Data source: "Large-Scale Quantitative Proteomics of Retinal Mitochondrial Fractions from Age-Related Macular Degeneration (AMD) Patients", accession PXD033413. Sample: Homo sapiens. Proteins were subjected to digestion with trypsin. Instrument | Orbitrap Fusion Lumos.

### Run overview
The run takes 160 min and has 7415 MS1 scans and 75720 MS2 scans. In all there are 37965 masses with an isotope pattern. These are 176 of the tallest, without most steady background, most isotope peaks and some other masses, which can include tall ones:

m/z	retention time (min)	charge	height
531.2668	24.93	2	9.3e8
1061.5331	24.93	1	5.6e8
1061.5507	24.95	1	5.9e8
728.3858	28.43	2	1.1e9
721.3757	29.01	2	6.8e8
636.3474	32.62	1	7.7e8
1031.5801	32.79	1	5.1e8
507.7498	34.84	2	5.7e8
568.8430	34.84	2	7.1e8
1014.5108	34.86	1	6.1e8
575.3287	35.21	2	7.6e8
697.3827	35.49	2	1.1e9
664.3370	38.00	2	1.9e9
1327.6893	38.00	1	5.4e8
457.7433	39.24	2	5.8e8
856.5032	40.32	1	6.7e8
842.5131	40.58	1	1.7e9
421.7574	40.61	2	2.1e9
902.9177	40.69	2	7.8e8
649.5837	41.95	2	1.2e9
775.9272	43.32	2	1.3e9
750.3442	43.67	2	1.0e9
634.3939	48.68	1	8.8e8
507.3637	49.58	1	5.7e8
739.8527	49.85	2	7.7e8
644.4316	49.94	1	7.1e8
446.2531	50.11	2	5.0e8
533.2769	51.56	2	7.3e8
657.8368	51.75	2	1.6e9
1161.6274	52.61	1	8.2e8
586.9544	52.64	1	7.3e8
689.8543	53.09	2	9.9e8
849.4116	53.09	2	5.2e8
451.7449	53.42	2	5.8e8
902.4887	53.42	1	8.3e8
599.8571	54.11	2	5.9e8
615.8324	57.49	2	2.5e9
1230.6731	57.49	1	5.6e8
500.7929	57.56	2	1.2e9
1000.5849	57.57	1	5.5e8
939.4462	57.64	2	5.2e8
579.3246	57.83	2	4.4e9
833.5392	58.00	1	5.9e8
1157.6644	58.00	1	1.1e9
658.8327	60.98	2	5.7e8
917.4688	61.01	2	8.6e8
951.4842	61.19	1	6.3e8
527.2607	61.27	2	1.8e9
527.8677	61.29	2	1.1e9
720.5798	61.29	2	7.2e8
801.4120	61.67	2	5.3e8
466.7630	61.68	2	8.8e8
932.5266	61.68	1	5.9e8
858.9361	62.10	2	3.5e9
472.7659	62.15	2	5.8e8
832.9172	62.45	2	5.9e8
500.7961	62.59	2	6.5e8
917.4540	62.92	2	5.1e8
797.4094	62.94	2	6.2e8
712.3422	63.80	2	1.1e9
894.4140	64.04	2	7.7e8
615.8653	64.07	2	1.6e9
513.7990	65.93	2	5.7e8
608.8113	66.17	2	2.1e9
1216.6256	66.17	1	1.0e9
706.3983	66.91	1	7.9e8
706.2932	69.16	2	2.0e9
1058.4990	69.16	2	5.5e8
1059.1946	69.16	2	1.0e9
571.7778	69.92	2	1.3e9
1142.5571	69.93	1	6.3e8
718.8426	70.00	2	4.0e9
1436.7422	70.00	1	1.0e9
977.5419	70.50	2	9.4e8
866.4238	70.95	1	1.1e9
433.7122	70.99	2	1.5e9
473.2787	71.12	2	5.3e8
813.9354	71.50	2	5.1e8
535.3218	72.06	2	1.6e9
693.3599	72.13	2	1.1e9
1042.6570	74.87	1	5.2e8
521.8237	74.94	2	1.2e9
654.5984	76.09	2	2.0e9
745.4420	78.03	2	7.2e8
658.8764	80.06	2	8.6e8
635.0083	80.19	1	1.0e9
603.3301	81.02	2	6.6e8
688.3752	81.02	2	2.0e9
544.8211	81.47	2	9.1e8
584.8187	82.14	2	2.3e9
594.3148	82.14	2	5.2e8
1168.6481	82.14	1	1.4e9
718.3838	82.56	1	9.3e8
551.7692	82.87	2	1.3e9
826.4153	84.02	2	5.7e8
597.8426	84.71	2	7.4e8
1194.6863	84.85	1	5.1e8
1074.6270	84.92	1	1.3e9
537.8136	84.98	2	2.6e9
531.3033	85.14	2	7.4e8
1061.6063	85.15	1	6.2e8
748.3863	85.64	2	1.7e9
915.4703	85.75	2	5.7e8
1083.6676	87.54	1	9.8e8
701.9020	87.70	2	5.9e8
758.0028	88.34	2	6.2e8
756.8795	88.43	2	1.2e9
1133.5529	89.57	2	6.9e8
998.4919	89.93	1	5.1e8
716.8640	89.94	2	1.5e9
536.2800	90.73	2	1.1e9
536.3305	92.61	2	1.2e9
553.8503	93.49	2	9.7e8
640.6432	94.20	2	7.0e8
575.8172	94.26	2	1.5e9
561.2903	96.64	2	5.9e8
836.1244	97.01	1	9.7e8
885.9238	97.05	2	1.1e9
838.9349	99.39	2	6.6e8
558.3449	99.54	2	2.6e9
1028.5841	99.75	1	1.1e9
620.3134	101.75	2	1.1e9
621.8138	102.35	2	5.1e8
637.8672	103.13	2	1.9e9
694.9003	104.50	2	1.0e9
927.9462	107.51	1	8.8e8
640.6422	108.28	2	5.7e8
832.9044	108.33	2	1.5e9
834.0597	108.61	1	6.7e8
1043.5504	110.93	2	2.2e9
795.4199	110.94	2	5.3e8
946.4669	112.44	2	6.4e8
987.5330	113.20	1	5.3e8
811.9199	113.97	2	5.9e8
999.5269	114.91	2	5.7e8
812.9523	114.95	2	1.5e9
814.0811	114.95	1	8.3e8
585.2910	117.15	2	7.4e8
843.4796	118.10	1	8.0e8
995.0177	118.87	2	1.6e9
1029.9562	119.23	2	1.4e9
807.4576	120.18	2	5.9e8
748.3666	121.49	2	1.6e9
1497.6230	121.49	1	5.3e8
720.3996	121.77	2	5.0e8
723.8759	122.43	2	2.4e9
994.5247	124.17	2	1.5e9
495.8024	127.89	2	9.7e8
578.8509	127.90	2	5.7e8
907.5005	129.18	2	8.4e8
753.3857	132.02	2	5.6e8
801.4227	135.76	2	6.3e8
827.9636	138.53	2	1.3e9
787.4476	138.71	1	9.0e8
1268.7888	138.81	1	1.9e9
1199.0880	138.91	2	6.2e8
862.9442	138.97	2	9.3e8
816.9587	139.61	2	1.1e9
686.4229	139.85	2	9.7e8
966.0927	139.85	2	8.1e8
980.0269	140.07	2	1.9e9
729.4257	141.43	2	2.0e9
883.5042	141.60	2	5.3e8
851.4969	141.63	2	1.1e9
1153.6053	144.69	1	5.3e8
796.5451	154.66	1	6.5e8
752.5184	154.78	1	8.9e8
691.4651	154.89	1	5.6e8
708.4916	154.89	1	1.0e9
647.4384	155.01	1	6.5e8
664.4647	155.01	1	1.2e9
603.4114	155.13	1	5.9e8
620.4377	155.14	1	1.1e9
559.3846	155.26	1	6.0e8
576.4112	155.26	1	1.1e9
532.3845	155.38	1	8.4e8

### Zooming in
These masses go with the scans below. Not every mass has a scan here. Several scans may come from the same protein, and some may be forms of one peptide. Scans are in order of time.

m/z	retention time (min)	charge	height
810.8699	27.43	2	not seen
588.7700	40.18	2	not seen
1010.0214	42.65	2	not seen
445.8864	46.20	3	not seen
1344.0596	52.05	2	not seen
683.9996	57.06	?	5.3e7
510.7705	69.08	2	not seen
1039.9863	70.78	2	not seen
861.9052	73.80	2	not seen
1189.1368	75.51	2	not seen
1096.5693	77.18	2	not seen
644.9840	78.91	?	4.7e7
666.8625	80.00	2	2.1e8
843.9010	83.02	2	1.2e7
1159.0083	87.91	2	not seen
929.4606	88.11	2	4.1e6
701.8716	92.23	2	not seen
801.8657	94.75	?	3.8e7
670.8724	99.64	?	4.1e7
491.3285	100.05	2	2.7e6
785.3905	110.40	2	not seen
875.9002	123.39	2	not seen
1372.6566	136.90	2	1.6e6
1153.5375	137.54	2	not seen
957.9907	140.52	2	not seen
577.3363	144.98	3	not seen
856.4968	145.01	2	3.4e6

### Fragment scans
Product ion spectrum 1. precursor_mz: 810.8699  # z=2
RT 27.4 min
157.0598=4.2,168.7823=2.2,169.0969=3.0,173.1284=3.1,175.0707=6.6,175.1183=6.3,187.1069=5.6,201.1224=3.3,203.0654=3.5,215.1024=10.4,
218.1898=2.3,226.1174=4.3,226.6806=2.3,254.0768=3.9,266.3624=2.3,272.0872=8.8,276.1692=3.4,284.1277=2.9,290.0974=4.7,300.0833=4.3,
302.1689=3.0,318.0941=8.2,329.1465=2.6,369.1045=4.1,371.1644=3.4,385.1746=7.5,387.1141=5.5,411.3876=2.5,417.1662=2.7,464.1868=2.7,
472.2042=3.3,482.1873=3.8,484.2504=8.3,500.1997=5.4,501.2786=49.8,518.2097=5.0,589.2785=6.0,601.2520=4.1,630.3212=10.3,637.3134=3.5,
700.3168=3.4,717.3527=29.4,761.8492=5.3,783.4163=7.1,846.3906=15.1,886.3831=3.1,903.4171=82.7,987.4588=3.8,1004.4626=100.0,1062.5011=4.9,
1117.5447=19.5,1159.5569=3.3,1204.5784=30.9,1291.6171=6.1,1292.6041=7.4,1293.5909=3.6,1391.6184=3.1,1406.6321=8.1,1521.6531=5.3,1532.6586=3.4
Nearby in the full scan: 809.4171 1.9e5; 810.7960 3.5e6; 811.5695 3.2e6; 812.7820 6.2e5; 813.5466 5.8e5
Ranked matches: {"VDN[Deamidated]SSLTGESEPQTR": 0.80, "another sequence or form": 0.20}
Interpreted peaks: 157.0598 [internal SS-18], 173.1284 [internal SL-28], 175.0707 [internal SS], 175.1183 [y(1)], 187.1069 [a(2)], 201.1224 [internal SL], 203.0654 [internal N[Deamidated]S], 215.1024 [b(2)], 226.1174 [internal PQ], 272.0872 [internal N[Deamidated]SS-18], 276.1692 [y(2)], 290.0974 [internal N[Deamidated]SS], 300.0833 [internal DN[Deamidated]S-18], 302.1689 [internal SLT], 318.0941 [internal DN[Deamidated]S], 417.1662 [b(4)], 484.2504 [y(4)-17], 501.2786 [y(4)], 630.3212 [y(5)], 637.3134 [y(12)-18^2], 700.3168 [b(7)-18], 717.3527 [y(6)], 846.3906 [y(7)], 886.3831 [b(9)-18], 903.4171 [y(8)], 1004.4626 [y(9)], 1117.5447 [y(10)], 1204.5784 [y(11)], 1291.6171 [y(12)], 1406.6321 [y(13)], 1521.6531 [y(14)]

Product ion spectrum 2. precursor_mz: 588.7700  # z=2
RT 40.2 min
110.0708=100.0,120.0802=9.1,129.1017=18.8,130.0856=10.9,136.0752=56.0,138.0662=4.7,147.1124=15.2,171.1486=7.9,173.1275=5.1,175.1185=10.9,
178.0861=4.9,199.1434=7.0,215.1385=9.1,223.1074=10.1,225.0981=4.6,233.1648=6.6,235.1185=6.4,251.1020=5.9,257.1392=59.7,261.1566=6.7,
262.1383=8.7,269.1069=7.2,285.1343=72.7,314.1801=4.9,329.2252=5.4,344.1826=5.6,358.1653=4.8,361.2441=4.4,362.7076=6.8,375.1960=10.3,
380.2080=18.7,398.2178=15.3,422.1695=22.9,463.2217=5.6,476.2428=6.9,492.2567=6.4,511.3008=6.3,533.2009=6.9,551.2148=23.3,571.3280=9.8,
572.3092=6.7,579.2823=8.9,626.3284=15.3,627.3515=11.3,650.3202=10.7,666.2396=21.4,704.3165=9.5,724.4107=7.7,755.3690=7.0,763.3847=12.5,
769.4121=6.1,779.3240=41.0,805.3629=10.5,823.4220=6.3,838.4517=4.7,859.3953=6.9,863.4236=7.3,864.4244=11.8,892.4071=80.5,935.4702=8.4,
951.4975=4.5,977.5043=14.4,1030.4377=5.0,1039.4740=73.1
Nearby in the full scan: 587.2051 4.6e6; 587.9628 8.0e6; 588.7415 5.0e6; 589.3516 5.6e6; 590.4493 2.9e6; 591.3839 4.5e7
Ranked matches: {"HFILDEC[Carbamidomethyl]DK": 0.99}
Interpreted peaks: 110.0708 [imm H], 120.0802 [imm F], 129.1017 [y(1)-18], 130.0856 [y(1)-17], 147.1124 [y(1)], 257.1392 [a(2)], 262.1383 [y(2)], 285.1343 [b(2)], 380.2080 [b(3)-18], 398.2178 [b(3)], 422.1695 [y(3)], 511.3008 [b(4)], 533.2009 [y(4)-18], 551.2148 [y(4)], 626.3284 [b(5)], 666.2396 [y(5)], 755.3690 [b(6)], 779.3240 [y(6)], 892.4071 [y(7)], 1039.4740 [y(8)]

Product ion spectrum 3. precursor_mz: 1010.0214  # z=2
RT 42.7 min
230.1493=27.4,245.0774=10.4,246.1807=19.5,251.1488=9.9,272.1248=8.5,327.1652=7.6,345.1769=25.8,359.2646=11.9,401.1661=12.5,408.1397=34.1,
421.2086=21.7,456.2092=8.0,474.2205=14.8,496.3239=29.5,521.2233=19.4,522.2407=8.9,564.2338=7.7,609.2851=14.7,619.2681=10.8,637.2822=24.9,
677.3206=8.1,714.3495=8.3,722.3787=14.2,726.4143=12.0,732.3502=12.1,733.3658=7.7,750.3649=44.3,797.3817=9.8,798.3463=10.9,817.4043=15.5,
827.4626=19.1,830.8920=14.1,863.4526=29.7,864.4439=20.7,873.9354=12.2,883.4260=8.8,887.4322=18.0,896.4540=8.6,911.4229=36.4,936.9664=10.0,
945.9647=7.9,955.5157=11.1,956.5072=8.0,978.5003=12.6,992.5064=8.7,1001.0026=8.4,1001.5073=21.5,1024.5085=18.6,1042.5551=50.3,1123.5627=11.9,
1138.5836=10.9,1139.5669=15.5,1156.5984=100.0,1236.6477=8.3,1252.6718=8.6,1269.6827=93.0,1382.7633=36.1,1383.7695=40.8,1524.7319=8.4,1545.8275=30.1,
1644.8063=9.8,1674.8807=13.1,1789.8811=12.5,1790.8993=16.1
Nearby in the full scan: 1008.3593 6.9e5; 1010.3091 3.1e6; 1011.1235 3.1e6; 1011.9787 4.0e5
Ranked matches: {"TKDEYLINSQTTEHIVK": 0.99}
Interpreted peaks: 230.1493 [b(2)], 245.0774 [internal DE], 246.1807 [y(2)], 251.1488 [internal HI], 327.1652 [b(3)-18], 345.1769 [b(3)], 359.2646 [y(3)], 408.1397 [internal DEY], 456.2092 [b(4)-18], 474.2205 [b(4)], 496.3239 [y(4)], 521.2233 [internal DEYL], 609.2851 [a(5)], 619.2681 [b(5)-18], 637.2822 [b(5)], 726.4143 [y(6)], 732.3502 [b(6)-18], 750.3649 [b(6)], 827.4626 [y(7)], 830.8920 [b(14)^2], 863.4526 [b(7)], 887.4322 [b(15)^2], 936.9664 [b(16)^2], 955.5157 [y(8)], 1001.0026 [p-18^2], 1001.5073 [p-17^2], 1042.5551 [y(9)], 1138.5836 [y(10)-18], 1139.5669 [y(10)-17], 1156.5984 [y(10)], 1252.6718 [y(11)-17], 1269.6827 [y(11)], 1382.7633 [y(12)], 1383.7695 [y(12) 13C], 1545.8275 [y(13)], 1674.8807 [y(14)], 1789.8811 [y(15)], 1790.8993 [y(15) 13C]

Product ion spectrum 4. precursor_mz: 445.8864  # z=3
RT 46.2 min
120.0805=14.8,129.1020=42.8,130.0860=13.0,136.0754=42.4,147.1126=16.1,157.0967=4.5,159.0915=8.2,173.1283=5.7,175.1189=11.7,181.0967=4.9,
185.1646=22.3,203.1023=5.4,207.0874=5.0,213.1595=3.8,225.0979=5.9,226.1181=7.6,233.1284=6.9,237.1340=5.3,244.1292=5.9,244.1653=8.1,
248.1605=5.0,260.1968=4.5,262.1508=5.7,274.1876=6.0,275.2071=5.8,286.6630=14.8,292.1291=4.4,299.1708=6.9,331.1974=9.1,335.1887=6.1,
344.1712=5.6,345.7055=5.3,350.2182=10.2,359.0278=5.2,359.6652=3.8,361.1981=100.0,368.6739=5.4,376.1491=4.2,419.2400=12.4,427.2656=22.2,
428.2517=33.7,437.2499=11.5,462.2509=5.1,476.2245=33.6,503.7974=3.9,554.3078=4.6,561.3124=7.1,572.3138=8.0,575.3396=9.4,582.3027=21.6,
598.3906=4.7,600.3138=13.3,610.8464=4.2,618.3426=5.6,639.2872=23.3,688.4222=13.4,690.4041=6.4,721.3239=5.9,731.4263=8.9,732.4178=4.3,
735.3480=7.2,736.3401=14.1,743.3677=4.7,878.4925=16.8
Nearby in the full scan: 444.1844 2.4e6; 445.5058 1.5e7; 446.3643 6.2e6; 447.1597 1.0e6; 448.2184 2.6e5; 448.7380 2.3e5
Ranked matches: {"LVHSYPYDWR": 0.99}
Interpreted peaks: 136.0754 [imm Y], 159.0915 [imm W], 175.1189 [y(1)], 185.1646 [a(2)], 207.0874 [internal HS-18], 213.1595 [b(2)], 225.0979 [internal HS], 237.1340 [internal VH], 344.1712 [y(2)-17], 350.2182 [b(3)], 359.6652 [y(5)-18^2], 361.1981 [y(2)], 368.6739 [y(5)^2], 376.1491 [internal PYD], 419.2400 [b(4)-18], 437.2499 [b(4)], 476.2245 [y(3)], 582.3027 [b(5)-18], 600.3138 [b(5)], 639.2872 [y(4)], 736.3401 [y(5)]

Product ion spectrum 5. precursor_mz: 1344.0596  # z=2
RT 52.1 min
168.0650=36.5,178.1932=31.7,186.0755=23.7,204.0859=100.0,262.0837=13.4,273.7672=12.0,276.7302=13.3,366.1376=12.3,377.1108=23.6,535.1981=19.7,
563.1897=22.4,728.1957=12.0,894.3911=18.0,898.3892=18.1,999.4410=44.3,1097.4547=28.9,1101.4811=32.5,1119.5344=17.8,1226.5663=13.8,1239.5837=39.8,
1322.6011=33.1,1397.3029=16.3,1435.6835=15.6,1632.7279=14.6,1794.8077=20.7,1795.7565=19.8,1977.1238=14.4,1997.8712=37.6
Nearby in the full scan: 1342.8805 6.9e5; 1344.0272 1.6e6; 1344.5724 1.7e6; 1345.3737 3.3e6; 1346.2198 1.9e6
Ranked matches: {"TC[Carbamidomethyl]DWLPKPN[Glycan:HexNAc2Hex3]MSASC[Carbamidomethyl]K": 0.90}
Interpreted peaks: 168.0650 [HexNAc-2H2O oxonium], 186.0755 [HexNAc-H2O oxonium], 204.0859 [HexNAc oxonium], 262.0837 [b(2)], 366.1376 [HexHexNAc oxonium], 377.1108 [b(3)], 535.1981 [a(4)], 563.1897 [b(4)], 894.3911 [y(8)], 999.4410 [Y1^2], 1119.5344 [y(10)], 1794.8077 [Y0], 1997.8712 [Y1]

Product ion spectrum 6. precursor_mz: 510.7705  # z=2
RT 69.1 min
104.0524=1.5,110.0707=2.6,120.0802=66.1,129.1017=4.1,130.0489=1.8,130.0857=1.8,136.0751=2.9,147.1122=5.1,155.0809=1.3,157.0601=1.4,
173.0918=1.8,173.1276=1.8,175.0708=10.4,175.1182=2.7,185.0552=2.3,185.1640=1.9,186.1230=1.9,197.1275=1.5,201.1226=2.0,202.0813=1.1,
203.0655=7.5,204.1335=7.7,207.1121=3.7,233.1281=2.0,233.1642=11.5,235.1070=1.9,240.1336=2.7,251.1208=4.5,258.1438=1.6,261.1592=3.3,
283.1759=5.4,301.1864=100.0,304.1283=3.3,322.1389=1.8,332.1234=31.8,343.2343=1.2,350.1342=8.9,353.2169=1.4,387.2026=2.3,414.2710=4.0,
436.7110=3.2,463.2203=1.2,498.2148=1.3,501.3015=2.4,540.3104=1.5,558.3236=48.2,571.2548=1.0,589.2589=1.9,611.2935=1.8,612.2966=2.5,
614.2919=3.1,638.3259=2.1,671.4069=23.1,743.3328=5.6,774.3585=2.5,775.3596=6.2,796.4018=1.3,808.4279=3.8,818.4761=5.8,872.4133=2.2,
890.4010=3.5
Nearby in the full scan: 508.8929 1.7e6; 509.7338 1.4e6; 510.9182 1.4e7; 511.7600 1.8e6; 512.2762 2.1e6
Ranked matches: {"DSFLGSIPGK": 0.99}
Interpreted peaks: 120.0802 [imm F], 129.1017 [y(1)-18], 130.0857 [y(1)-17], 147.1122 [y(1)], 155.0809 [internal PG], 173.1276 [internal SI-28], 175.0708 [a(2)], 185.0552 [b(2)-18], 186.1230 [y(2)-18], 201.1226 [internal SI], 203.0655 [b(2)], 204.1335 [y(2)], 207.1121 [internal SF-28], 233.1642 [internal FL-28], 235.1070 [internal SF], 240.1336 [internal LGS-18], 258.1438 [internal LGS], 261.1592 [internal FL], 283.1759 [y(3)-18], 301.1864 [y(3)], 322.1389 [a(3)], 332.1234 [b(3)-18], 350.1342 [b(3)], 414.2710 [y(4)], 463.2203 [b(4)], 501.3015 [y(5)], 540.3104 [y(6)-18], 558.3236 [y(6)], 589.2589 [b(6)-18], 671.4069 [y(7)], 818.4761 [y(8)]

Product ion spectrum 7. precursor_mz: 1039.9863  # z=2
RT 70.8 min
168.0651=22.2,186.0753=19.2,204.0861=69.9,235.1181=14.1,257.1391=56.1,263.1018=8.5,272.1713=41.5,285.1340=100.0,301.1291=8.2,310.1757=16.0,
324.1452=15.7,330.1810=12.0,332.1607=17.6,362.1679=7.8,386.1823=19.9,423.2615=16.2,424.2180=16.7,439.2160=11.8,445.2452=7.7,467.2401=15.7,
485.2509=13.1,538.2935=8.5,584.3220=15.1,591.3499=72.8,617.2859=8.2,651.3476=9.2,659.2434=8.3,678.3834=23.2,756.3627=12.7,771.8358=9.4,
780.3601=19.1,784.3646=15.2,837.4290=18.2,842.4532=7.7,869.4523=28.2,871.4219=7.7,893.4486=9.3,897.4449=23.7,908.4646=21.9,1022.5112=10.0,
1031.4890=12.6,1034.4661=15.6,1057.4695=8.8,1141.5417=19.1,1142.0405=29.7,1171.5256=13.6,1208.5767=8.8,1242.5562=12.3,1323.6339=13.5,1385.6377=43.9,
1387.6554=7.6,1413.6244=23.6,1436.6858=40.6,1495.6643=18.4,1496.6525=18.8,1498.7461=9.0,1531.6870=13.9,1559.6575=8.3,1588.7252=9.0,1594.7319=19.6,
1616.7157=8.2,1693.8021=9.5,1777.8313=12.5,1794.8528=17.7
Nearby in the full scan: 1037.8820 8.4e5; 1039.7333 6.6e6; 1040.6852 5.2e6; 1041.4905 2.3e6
Ranked matches: {"HFTVVGDDYHAWNINYK": 0.99}
Interpreted peaks: 257.1391 [a(2)], 285.1340 [b(2)], 310.1757 [y(2)], 386.1823 [b(3)], 424.2180 [y(3)], 467.2401 [b(4)-18], 485.2509 [b(4)], 584.3220 [b(5)], 651.3476 [y(5)], 756.3627 [b(7)], 771.8358 [b(13)^2], 837.4290 [y(6)], 908.4646 [y(7)], 1031.4890 [p-17^2], 1034.4661 [b(9)], 1171.5256 [b(10)], 1208.5767 [y(9)], 1242.5562 [b(11)], 1323.6339 [y(10)], 1495.6643 [y(12)], 1594.7319 [y(13)], 1693.8021 [y(14)], 1777.8313 [y(15)-17], 1794.8528 [y(15)]

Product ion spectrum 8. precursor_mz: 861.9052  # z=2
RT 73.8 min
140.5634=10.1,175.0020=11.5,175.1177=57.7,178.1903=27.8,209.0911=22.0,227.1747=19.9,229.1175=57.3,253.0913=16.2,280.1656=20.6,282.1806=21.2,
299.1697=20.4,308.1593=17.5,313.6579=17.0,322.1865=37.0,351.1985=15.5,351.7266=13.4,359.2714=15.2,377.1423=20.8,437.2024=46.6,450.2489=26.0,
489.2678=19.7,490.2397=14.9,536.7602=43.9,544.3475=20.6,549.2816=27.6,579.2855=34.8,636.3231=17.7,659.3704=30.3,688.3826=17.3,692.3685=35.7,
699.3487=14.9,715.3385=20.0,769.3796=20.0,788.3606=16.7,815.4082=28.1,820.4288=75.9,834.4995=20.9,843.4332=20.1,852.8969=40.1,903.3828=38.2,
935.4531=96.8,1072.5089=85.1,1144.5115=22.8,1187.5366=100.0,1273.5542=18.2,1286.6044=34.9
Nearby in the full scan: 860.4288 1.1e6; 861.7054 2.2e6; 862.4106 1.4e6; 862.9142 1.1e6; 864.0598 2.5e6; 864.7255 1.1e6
Ranked matches: {"[Gln->pyro-Glu]-QPVEVDHDQLEQFR": 0.99}
Interpreted peaks: 175.1177 [y(1)], 209.0911 [b(2)], 229.1175 [internal VE], 253.0913 [internal DH], 280.1656 [a(3)], 308.1593 [b(3)], 322.1865 [y(2)], 437.2024 [b(4)], 450.2489 [y(3)], 536.7602 [y(8)^2], 579.2855 [y(4)], 692.3685 [y(5)], 788.3606 [b(7)], 820.4288 [y(6)], 852.8969 [p-18^2], 903.3828 [b(8)], 935.4531 [y(7)], 1072.5089 [y(8)], 1144.5115 [b(10)], 1187.5366 [y(9)], 1273.5542 [b(11)], 1286.6044 [y(10)]

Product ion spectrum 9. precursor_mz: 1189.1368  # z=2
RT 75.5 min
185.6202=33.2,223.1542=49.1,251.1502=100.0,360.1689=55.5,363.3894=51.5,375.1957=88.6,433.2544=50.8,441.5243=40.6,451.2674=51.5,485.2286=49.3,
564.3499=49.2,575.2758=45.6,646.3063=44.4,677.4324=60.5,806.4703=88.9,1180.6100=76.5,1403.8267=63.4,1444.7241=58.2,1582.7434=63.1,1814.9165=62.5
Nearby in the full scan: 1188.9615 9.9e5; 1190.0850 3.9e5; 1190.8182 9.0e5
Ranked matches: {"HLSIILEKDQLIQEAAAENNK": 0.90}
Interpreted peaks: 223.1542 [a(2)], 251.1502 [b(2)], 375.1957 [y(3)], 433.2544 [b(4)-18], 451.2674 [b(4)], 564.3499 [b(5)], 575.2758 [y(5)], 646.3063 [y(6)], 677.4324 [b(6)], 806.4703 [b(7)], 1180.6100 [p-17^2], 1403.8267 [b(12)]

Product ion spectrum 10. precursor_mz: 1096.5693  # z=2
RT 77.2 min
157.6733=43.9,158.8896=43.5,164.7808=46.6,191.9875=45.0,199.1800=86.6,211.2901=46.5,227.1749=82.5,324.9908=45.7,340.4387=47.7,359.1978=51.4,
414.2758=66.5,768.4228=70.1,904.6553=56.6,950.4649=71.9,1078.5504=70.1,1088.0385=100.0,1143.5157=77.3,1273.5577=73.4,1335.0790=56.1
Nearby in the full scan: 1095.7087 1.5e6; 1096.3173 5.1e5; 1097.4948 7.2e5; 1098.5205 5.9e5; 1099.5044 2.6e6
Ranked matches: unassigned

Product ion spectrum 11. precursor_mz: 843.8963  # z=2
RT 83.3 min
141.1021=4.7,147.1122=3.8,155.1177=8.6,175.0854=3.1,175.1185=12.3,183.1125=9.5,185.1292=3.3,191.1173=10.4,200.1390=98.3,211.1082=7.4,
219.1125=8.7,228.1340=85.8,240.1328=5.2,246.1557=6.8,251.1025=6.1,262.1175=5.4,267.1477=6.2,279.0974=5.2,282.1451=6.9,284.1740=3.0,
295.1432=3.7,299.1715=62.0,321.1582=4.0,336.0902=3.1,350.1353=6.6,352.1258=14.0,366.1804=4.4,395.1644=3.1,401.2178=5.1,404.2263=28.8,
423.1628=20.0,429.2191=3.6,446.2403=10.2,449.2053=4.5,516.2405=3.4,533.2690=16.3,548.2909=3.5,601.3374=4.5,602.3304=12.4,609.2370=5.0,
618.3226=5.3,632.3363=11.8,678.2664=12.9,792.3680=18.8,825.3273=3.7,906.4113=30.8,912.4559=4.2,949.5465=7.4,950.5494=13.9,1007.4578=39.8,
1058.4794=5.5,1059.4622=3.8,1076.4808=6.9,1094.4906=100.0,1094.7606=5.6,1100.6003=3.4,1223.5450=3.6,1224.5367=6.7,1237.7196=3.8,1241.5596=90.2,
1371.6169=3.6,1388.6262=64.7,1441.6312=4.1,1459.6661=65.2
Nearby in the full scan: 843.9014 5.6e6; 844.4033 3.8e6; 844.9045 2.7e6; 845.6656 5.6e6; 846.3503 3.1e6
Ranked matches: {"NIAFFSTNC[Carbamidomethyl]VEGTAR": 0.99}
Interpreted peaks: 175.1185 [y(1)], 185.1292 [internal IA], 191.1173 [internal AF-28], 200.1390 [a(2)], 211.1082 [b(2)-17], 219.1125 [internal AF], 228.1340 [b(2)], 246.1557 [y(2)], 267.1477 [internal FF-28], 282.1451 [b(3)-17], 295.1432 [internal FF], 299.1715 [b(3)], 366.1804 [internal AFF], 404.2263 [y(4)], 446.2403 [b(4)], 516.2405 [y(5)-17], 533.2690 [y(5)], 632.3363 [y(6)], 792.3680 [y(7)], 906.4113 [y(8)], 1007.4578 [y(9)], 1076.4808 [y(10)-18], 1094.4906 [y(10)], 1223.5450 [y(11)-18], 1224.5367 [y(11)-17], 1241.5596 [y(11)], 1388.6262 [y(12)], 1441.6312 [b(13)], 1459.6661 [y(13)]

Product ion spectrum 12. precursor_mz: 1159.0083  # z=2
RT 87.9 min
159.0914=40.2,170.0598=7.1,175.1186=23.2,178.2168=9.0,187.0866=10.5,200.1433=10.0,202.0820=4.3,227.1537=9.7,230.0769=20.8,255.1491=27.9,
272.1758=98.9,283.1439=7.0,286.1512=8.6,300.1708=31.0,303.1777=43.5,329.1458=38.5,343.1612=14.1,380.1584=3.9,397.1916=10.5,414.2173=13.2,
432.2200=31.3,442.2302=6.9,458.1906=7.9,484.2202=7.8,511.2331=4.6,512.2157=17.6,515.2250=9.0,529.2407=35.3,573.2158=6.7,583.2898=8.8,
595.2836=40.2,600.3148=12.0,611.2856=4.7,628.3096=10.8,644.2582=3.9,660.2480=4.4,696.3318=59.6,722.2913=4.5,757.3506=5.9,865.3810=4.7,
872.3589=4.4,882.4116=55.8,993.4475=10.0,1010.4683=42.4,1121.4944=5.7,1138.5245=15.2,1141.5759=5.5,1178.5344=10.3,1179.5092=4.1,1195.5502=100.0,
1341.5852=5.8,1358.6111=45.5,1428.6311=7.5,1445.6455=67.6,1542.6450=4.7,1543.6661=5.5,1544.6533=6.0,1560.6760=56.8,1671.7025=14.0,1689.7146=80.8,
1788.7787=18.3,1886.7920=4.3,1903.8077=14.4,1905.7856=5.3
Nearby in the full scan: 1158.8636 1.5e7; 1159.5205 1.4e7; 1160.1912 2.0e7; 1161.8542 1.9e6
Ranked matches: {"WINDVEDSYGQQWTYEQR": 0.99}
Interpreted peaks: 159.0914 [imm W], 175.1186 [y(1)], 202.0820 [internal ND-28], 230.0769 [internal ND], 272.1758 [a(2)], 286.1512 [y(2)-17], 300.1708 [b(2)], 303.1777 [y(2)], 329.1458 [internal NDV], 343.1612 [internal IND], 397.1916 [b(3)-17], 414.2173 [b(3)], 432.2200 [y(3)], 442.2302 [internal INDV], 458.1906 [internal NDVE], 511.2331 [b(4)-18], 512.2157 [b(4)-17], 529.2407 [b(4)], 595.2836 [y(4)], 600.3148 [a(5)], 611.2856 [b(5)-17], 628.3096 [b(5)], 696.3318 [y(5)], 757.3506 [b(6)], 865.3810 [y(6)-17], 882.4116 [y(6)], 993.4475 [y(7)-17], 1010.4683 [y(7)], 1121.4944 [y(8)-17], 1138.5245 [y(8)], 1195.5502 [y(9)], 1341.5852 [y(10)-17], 1358.6111 [y(10)], 1428.6311 [y(11)-17], 1445.6455 [y(11)], 1560.6760 [y(12)], 1671.7025 [y(13)-18], 1689.7146 [y(13)], 1788.7787 [y(14)], 1886.7920 [y(15)-17], 1903.8077 [y(15)]

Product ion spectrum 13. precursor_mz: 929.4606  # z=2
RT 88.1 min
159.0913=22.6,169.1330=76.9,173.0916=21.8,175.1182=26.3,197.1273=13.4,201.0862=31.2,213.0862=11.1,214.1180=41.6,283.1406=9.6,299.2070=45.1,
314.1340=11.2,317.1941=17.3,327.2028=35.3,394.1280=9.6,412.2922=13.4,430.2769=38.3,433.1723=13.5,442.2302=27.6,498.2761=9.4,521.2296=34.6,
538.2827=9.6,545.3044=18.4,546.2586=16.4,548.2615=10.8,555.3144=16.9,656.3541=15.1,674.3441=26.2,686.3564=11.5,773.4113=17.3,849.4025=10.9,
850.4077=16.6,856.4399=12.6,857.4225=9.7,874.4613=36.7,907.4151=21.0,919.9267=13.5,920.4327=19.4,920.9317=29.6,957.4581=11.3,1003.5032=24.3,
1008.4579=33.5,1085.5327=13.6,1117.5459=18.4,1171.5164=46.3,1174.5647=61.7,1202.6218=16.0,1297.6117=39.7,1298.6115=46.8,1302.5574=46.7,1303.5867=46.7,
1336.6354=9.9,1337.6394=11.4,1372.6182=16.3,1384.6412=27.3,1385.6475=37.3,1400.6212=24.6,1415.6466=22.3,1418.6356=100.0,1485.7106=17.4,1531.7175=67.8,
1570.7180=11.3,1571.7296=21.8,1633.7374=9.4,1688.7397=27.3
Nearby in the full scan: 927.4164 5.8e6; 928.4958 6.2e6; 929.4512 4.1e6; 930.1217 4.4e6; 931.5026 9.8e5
Ranked matches: {"GVGIIS[Formyl]EGNETVEDIAAR": 0.90}
Interpreted peaks: 175.1182 [y(1)], 214.1180 [b(3)], 299.2070 [a(4)], 317.1941 [y(3)], 327.2028 [b(4)], 430.2769 [y(4)], 545.3044 [y(5)], 555.3144 [b(6)], 674.3441 [y(6)], 773.4113 [y(7)], 856.4399 [y(8)-18], 874.4613 [y(8)], 1003.5032 [y(9)], 1117.5459 [y(10)], 1174.5647 [y(11)], 1400.6212 [y(13)-18], 1418.6356 [y(13)], 1531.7175 [y(14)]

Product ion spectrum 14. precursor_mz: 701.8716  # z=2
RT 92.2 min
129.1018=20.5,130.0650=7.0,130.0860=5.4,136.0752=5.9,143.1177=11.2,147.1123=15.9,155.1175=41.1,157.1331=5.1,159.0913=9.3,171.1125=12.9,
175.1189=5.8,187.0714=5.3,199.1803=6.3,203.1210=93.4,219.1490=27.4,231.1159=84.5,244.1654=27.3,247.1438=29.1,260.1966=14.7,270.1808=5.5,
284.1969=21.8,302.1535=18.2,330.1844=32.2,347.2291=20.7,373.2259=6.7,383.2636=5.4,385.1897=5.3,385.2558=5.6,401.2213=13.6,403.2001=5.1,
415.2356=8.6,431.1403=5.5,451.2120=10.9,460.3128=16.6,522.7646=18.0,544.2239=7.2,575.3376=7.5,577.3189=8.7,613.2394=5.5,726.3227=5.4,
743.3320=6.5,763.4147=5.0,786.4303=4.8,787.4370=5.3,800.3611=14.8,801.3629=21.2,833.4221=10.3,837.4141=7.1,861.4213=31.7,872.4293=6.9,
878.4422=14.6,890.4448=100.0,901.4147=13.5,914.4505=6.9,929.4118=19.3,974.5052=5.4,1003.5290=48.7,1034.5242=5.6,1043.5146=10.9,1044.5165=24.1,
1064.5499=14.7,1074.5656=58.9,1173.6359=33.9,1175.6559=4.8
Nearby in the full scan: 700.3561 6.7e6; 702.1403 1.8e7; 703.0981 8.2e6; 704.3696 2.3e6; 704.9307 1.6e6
Ranked matches: {"VFLPC[Carbamidomethyl]TVNLDPK": 0.90}
Interpreted peaks: 129.1018 [y(1)-18], 130.0860 [y(1)-17], 147.1123 [y(1)], 219.1490 [a(2)], 244.1654 [y(2)], 247.1438 [b(2)], 786.4303 [y(7)], 914.4505 [b(8)-17], 1043.5146 [y(9)]

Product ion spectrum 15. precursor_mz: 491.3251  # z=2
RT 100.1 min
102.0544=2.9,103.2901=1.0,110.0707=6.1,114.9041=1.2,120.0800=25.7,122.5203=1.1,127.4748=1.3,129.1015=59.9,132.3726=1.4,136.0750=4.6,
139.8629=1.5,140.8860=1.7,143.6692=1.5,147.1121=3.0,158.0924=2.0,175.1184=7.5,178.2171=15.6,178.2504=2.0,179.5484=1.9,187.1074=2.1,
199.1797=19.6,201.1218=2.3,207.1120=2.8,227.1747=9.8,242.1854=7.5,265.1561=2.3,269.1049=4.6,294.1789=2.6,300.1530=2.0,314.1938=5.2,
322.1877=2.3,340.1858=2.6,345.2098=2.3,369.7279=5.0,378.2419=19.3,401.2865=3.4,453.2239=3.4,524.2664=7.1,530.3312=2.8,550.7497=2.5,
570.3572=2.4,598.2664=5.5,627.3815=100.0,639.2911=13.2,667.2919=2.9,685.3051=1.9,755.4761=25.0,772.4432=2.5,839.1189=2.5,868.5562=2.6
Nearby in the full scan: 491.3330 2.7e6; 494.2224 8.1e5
Ranked matches: {"LLKPELLR": 0.99}
Interpreted peaks: 102.0544 [imm E], 158.0924 [y(1)-17], 175.1184 [y(1)], 199.1797 [a(2)], 227.1747 [b(2)], 242.1854 [internal LK], 314.1938 [y(5)^2], 340.1858 [internal PEL], 369.7279 [y(6)-17^2], 378.2419 [y(6)^2], 401.2865 [y(3)], 530.3312 [y(4)], 627.3815 [y(5)], 755.4761 [y(6)], 868.5562 [y(7)]

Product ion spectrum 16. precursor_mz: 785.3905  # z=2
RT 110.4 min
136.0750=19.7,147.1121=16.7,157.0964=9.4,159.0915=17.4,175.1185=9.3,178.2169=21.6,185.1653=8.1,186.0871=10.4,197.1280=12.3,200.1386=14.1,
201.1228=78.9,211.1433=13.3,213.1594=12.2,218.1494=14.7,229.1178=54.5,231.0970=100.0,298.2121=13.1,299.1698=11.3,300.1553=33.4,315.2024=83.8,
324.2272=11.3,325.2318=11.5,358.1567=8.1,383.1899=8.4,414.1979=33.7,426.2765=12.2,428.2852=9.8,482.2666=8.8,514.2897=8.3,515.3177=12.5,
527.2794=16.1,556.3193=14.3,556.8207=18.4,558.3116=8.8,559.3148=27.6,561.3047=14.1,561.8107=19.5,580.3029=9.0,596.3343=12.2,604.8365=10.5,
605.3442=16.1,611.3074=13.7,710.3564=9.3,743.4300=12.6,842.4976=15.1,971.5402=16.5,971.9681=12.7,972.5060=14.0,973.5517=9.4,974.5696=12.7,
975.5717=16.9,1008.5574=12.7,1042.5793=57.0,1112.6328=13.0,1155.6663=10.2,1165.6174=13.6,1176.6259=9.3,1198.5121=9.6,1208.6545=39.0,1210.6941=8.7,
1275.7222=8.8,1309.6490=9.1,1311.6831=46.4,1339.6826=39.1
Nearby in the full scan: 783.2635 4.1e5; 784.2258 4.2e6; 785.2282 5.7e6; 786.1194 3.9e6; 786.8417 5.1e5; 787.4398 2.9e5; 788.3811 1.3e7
Ranked matches: unassigned

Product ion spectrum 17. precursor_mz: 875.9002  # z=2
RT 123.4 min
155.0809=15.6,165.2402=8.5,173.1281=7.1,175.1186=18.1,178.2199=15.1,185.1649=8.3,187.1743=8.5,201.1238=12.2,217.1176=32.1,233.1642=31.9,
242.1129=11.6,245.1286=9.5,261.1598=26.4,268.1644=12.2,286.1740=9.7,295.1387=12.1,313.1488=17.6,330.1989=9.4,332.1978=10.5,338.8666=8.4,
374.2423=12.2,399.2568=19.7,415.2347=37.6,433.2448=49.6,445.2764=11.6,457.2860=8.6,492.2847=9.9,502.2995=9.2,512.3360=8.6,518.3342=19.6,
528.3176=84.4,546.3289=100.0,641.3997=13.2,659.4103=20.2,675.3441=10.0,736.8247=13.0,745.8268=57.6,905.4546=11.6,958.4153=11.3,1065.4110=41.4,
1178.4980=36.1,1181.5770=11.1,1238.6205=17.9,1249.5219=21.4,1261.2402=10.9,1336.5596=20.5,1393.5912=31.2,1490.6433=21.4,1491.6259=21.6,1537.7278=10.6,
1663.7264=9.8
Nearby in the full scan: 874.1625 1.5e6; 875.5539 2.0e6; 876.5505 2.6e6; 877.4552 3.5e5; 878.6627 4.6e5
Ranked matches: {"FIPGSALN[Ammonia-loss]GMVEMMDR": 0.35, "another sequence or form": 0.65}
Interpreted peaks: 175.1186 [y(1)], 233.1642 [a(2)], 242.1129 [internal PGS], 261.1598 [b(2)], 268.1644 [internal IPG], 313.1488 [internal PGSA], 415.2347 [b(4)], 736.8247 [y(14)-18^2], 745.8268 [y(14)^2], 1065.4110 [y(9)], 1178.4980 [y(10)], 1181.5770 [b(12)-18], 1249.5219 [y(11)], 1336.5596 [y(12)], 1393.5912 [y(13)], 1490.6433 [y(14)]

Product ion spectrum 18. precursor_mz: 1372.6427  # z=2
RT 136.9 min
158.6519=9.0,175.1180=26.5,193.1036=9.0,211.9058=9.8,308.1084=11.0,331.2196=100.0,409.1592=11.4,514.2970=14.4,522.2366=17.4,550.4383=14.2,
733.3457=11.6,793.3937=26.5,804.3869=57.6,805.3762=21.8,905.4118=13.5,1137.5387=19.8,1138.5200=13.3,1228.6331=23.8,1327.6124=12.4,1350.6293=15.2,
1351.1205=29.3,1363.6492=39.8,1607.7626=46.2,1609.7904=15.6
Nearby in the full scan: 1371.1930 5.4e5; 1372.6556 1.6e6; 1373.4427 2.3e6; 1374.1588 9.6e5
Ranked matches: {"FC[Carbamidomethyl]TLLGGTTADAMC[Carbamidomethyl]PILEFEADRR": 0.90}
Interpreted peaks: 175.1180 [y(1)], 308.1084 [b(2)], 331.2196 [y(2)], 522.2366 [b(4)], 793.3937 [y(6)], 804.3869 [y(13)^2], 905.4118 [y(7)-17], 1228.6331 [y(10)-17], 1363.6492 [p-18^2], 1607.7626 [y(13)]

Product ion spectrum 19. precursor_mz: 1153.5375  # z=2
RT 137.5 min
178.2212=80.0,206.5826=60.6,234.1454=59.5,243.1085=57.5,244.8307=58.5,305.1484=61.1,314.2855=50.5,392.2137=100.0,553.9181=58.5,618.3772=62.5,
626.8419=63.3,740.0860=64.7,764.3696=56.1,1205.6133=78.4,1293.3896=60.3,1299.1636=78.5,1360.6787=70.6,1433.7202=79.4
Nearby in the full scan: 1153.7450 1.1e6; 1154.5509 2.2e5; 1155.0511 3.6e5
Ranked matches: {"NGANC[Carbamidomethyl]NLEDLDNWTALISASK": 0.90}
Interpreted peaks: 234.1454 [y(2)], 243.1085 [b(3)], 392.2137 [y(4)], 618.3772 [y(6)], 1205.6133 [y(11)], 1433.7202 [y(13)]

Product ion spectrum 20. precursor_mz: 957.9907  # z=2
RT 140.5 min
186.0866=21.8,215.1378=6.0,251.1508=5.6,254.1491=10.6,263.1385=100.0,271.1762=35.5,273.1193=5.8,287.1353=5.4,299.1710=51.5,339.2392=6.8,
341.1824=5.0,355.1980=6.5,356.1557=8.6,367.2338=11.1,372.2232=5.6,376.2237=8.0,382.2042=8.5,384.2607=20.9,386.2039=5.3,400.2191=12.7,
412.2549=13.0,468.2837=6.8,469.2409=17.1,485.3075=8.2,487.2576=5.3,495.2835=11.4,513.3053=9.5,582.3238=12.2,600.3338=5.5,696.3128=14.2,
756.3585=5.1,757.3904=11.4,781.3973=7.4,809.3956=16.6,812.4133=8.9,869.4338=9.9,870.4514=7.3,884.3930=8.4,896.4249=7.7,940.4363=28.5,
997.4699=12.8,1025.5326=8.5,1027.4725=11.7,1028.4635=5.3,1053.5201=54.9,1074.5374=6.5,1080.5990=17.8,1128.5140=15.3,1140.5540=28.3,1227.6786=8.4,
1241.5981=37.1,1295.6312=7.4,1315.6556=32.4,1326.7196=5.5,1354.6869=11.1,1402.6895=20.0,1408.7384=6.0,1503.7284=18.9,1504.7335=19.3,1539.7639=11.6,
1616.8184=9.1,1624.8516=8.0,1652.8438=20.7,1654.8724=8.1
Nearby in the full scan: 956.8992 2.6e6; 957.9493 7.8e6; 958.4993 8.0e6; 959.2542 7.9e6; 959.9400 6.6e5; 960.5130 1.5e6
Ranked matches: unidentified

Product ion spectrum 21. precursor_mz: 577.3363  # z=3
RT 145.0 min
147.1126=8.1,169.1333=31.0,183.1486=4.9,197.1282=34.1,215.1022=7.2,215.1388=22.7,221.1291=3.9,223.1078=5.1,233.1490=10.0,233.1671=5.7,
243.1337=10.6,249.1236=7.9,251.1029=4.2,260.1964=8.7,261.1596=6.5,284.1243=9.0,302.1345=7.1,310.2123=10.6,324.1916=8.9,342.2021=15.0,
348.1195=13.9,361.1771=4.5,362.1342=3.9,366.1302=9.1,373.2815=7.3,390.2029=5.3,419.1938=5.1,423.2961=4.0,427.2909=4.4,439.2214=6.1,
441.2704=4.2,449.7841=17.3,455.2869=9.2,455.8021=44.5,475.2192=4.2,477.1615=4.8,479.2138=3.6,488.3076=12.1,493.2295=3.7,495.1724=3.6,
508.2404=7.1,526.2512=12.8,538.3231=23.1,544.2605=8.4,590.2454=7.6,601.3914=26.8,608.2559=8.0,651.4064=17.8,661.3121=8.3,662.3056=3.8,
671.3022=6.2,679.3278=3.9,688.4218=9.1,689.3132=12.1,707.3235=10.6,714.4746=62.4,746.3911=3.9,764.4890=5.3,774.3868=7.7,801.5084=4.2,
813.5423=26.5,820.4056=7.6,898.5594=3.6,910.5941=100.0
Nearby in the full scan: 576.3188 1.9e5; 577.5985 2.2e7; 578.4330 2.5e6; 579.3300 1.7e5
Ranked matches: {"EIVDSYLPVILDIIK": 0.99}
Interpreted peaks: 147.1126 [y(1)], 169.1333 [internal PV-28], 197.1282 [internal PV], 215.1022 [internal VD], 215.1388 [a(2)], 223.1078 [internal SY-28], 243.1337 [b(2)], 251.1029 [internal SY], 260.1964 [y(2)], 284.1243 [internal VDS-18], 302.1345 [internal VDS], 310.2123 [internal LPV], 324.1916 [b(3)-18], 342.2021 [b(3)], 348.1195 [internal DSY-18], 366.1302 [internal DSY], 373.2815 [y(3)], 423.2961 [internal LPVI], 439.2214 [b(4)-18], 441.2704 [internal VILD], 455.2869 [internal ILDI], 455.8021 [y(8)^2], 479.2138 [internal DSYL], 488.3076 [y(4)], 526.2512 [b(5)-18], 538.3231 [internal PVILD], 544.2605 [b(5)], 601.3914 [y(5)], 651.4064 [internal PVILDI], 679.3278 [a(6)], 689.3132 [b(6)-18], 707.3235 [b(6)], 714.4746 [y(6)], 813.5423 [y(7)], 820.4056 [b(7)], 910.5941 [y(8)]

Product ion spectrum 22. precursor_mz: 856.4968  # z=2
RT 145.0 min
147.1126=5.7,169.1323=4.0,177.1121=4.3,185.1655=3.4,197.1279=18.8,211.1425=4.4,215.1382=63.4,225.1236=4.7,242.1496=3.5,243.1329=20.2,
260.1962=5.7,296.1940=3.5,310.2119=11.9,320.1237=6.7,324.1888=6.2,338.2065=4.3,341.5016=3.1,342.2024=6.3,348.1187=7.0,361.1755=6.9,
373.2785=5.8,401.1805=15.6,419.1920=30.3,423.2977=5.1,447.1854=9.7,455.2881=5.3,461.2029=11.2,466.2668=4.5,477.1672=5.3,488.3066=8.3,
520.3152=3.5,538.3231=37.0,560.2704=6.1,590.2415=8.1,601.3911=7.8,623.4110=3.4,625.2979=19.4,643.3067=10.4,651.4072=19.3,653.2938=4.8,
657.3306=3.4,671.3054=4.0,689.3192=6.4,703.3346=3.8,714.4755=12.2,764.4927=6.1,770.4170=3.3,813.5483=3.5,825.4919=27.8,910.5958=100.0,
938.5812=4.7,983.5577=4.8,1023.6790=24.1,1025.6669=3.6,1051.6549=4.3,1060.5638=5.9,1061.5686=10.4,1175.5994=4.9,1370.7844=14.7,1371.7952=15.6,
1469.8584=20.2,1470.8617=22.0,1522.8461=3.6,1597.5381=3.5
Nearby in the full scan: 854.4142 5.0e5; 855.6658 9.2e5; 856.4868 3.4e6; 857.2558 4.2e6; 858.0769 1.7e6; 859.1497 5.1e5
Compared with scan 21, the neutral mass is about 18.01 Da lighter. The peaks in common include scan 21's y(1), y(2), y(3), y(4), y(5), y(6), y(7) and y(8). Moved by the same mass: scan 21's b(6) to 689.3192.
Ranked matches: {"EIVD[Dehydrated]SYLPVILDIIK": 0.65, "EIVDS[Dehydrated]YLPVILDIIK": 0.20}
Positional isomers that this scan does not fully resolve.
Interpreted peaks, taking the likeliest candidate: 147.1126 [y(1)], 169.1323 [internal PV-28], 197.1279 [internal PV], 211.1425 [internal LP], 215.1382 [a(2)], 225.1236 [b(2)-18], 243.1329 [b(2)], 260.1962 [y(2)], 310.2119 [internal LPV], 324.1888 [b(3)-18], 342.2024 [b(3)], 348.1187 [internal D[Dehydrated]SY], 373.2785 [y(3)], 423.2977 [internal LPVI], 447.1854 [internal VD[Dehydrated]SY], 455.2881 [internal ILDI], 461.2029 [internal D[Dehydrated]SYL], 488.3066 [y(4)], 538.3231 [internal PVILD], 601.3911 [y(5)], 651.4072 [internal PVILDI], 671.3054 [b(6)-18], 689.3192 [b(6)], 714.4755 [y(6)], 813.5483 [y(7)], 910.5958 [y(8)], 1023.6790 [y(9)], 1370.7844 [y(12)], 1371.7952 [y(12) 13C], 1469.8584 [y(13)], 1470.8617 [y(13) 13C]

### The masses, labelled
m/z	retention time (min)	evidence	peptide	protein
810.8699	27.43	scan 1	VDN[Deamidated]SSLTGESEPQTR (uncertain)	ATP1A1 (or a close relative), if the peptide is right
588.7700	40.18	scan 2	HFILDEC[Carbamidomethyl]DK	DDX39B
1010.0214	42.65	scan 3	TKDEYLINSQTTEHIVK	IARS2
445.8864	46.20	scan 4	LVHSYPYDWR	IARS2
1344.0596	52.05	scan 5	TC[Carbamidomethyl]DWLPKPN[Glycan:HexNAc2Hex3]MSASC[Carbamidomethyl]K	PSAP
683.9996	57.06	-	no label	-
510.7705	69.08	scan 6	DSFLGSIPGK	IARS2
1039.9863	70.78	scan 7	HFTVVGDDYHAWNINYK	HVCN1
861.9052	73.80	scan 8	[Gln->pyro-Glu]-QPVEVDHDQLEQFR	CA5B
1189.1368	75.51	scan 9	HLSIILEKDQLIQEAAAENNK	GOLGB1
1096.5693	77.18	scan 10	no label	-
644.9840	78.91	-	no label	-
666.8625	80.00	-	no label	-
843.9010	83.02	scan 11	NIAFFSTNC[Carbamidomethyl]VEGTAR	ATP1A1
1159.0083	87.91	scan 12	WINDVEDSYGQQWTYEQR	ATP1A1
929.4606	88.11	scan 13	GVGIIS[Formyl]EGNETVEDIAAR	ATP1A1 (or a close relative)
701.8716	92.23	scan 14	VFLPC[Carbamidomethyl]TVNLDPK	KIDINS220
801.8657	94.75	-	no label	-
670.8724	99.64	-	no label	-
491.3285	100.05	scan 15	LLKPELLR	DDX39B (or a close relative)
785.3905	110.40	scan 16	no label	-
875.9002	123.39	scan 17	FIPGSALN[Ammonia-loss]GMVEMMDR (only a guess)	IARS2, if the peptide is right
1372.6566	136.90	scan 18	FC[Carbamidomethyl]TLLGGTTADAMC[Carbamidomethyl]PILEFEADRR	ATP6V0D1
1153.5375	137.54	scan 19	NGANC[Carbamidomethyl]NLEDLDNWTALISASK	KIDINS220
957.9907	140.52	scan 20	no label	-
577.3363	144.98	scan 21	EIVDSYLPVILDIIK	PSAP
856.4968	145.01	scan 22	EIVD[Dehydrated]SYLPVILDIIK (site uncertain)	PSAP

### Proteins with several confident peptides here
- Scans 2 and 15: 2 peptides of Spliceosome RNA helicase DDX39B (DDX39B, Q13838). These scans cover residues 51-58 and 192-200 of its 428 residues. 1 of the peptides could also come from a close relative.
- Scans 3, 4 and 6: 3 peptides of Isoleucine--tRNA ligase, mitochondrial (IARS2, Q9NSE4). These scans cover residues 459-468, 539-555 and 887-896 of its 1012 residues. Scan 17 may belong here too.
- Scans 5, 21 and 22: 2 peptides of Prosaposin (PSAP, P07602). These scans cover residues 93-122 of its 524 residues.
- Scans 11, 12 and 13: 3 peptides of Sodium/potassium-transporting ATPase subunit alpha-1 (ATP1A1, P05023). These scans cover residues 241-255, 630-647 and 894-911 of its 1023 residues. 1 of the peptides could also come from a close relative. Scan 1 may belong here too.
- Scans 14 and 19: 2 peptides of Kinase D-interacting substrate of 220 kDa (KIDINS220, Q9ULH0). These scans cover residues 60-80 and 1046-1057 of its 1771 residues.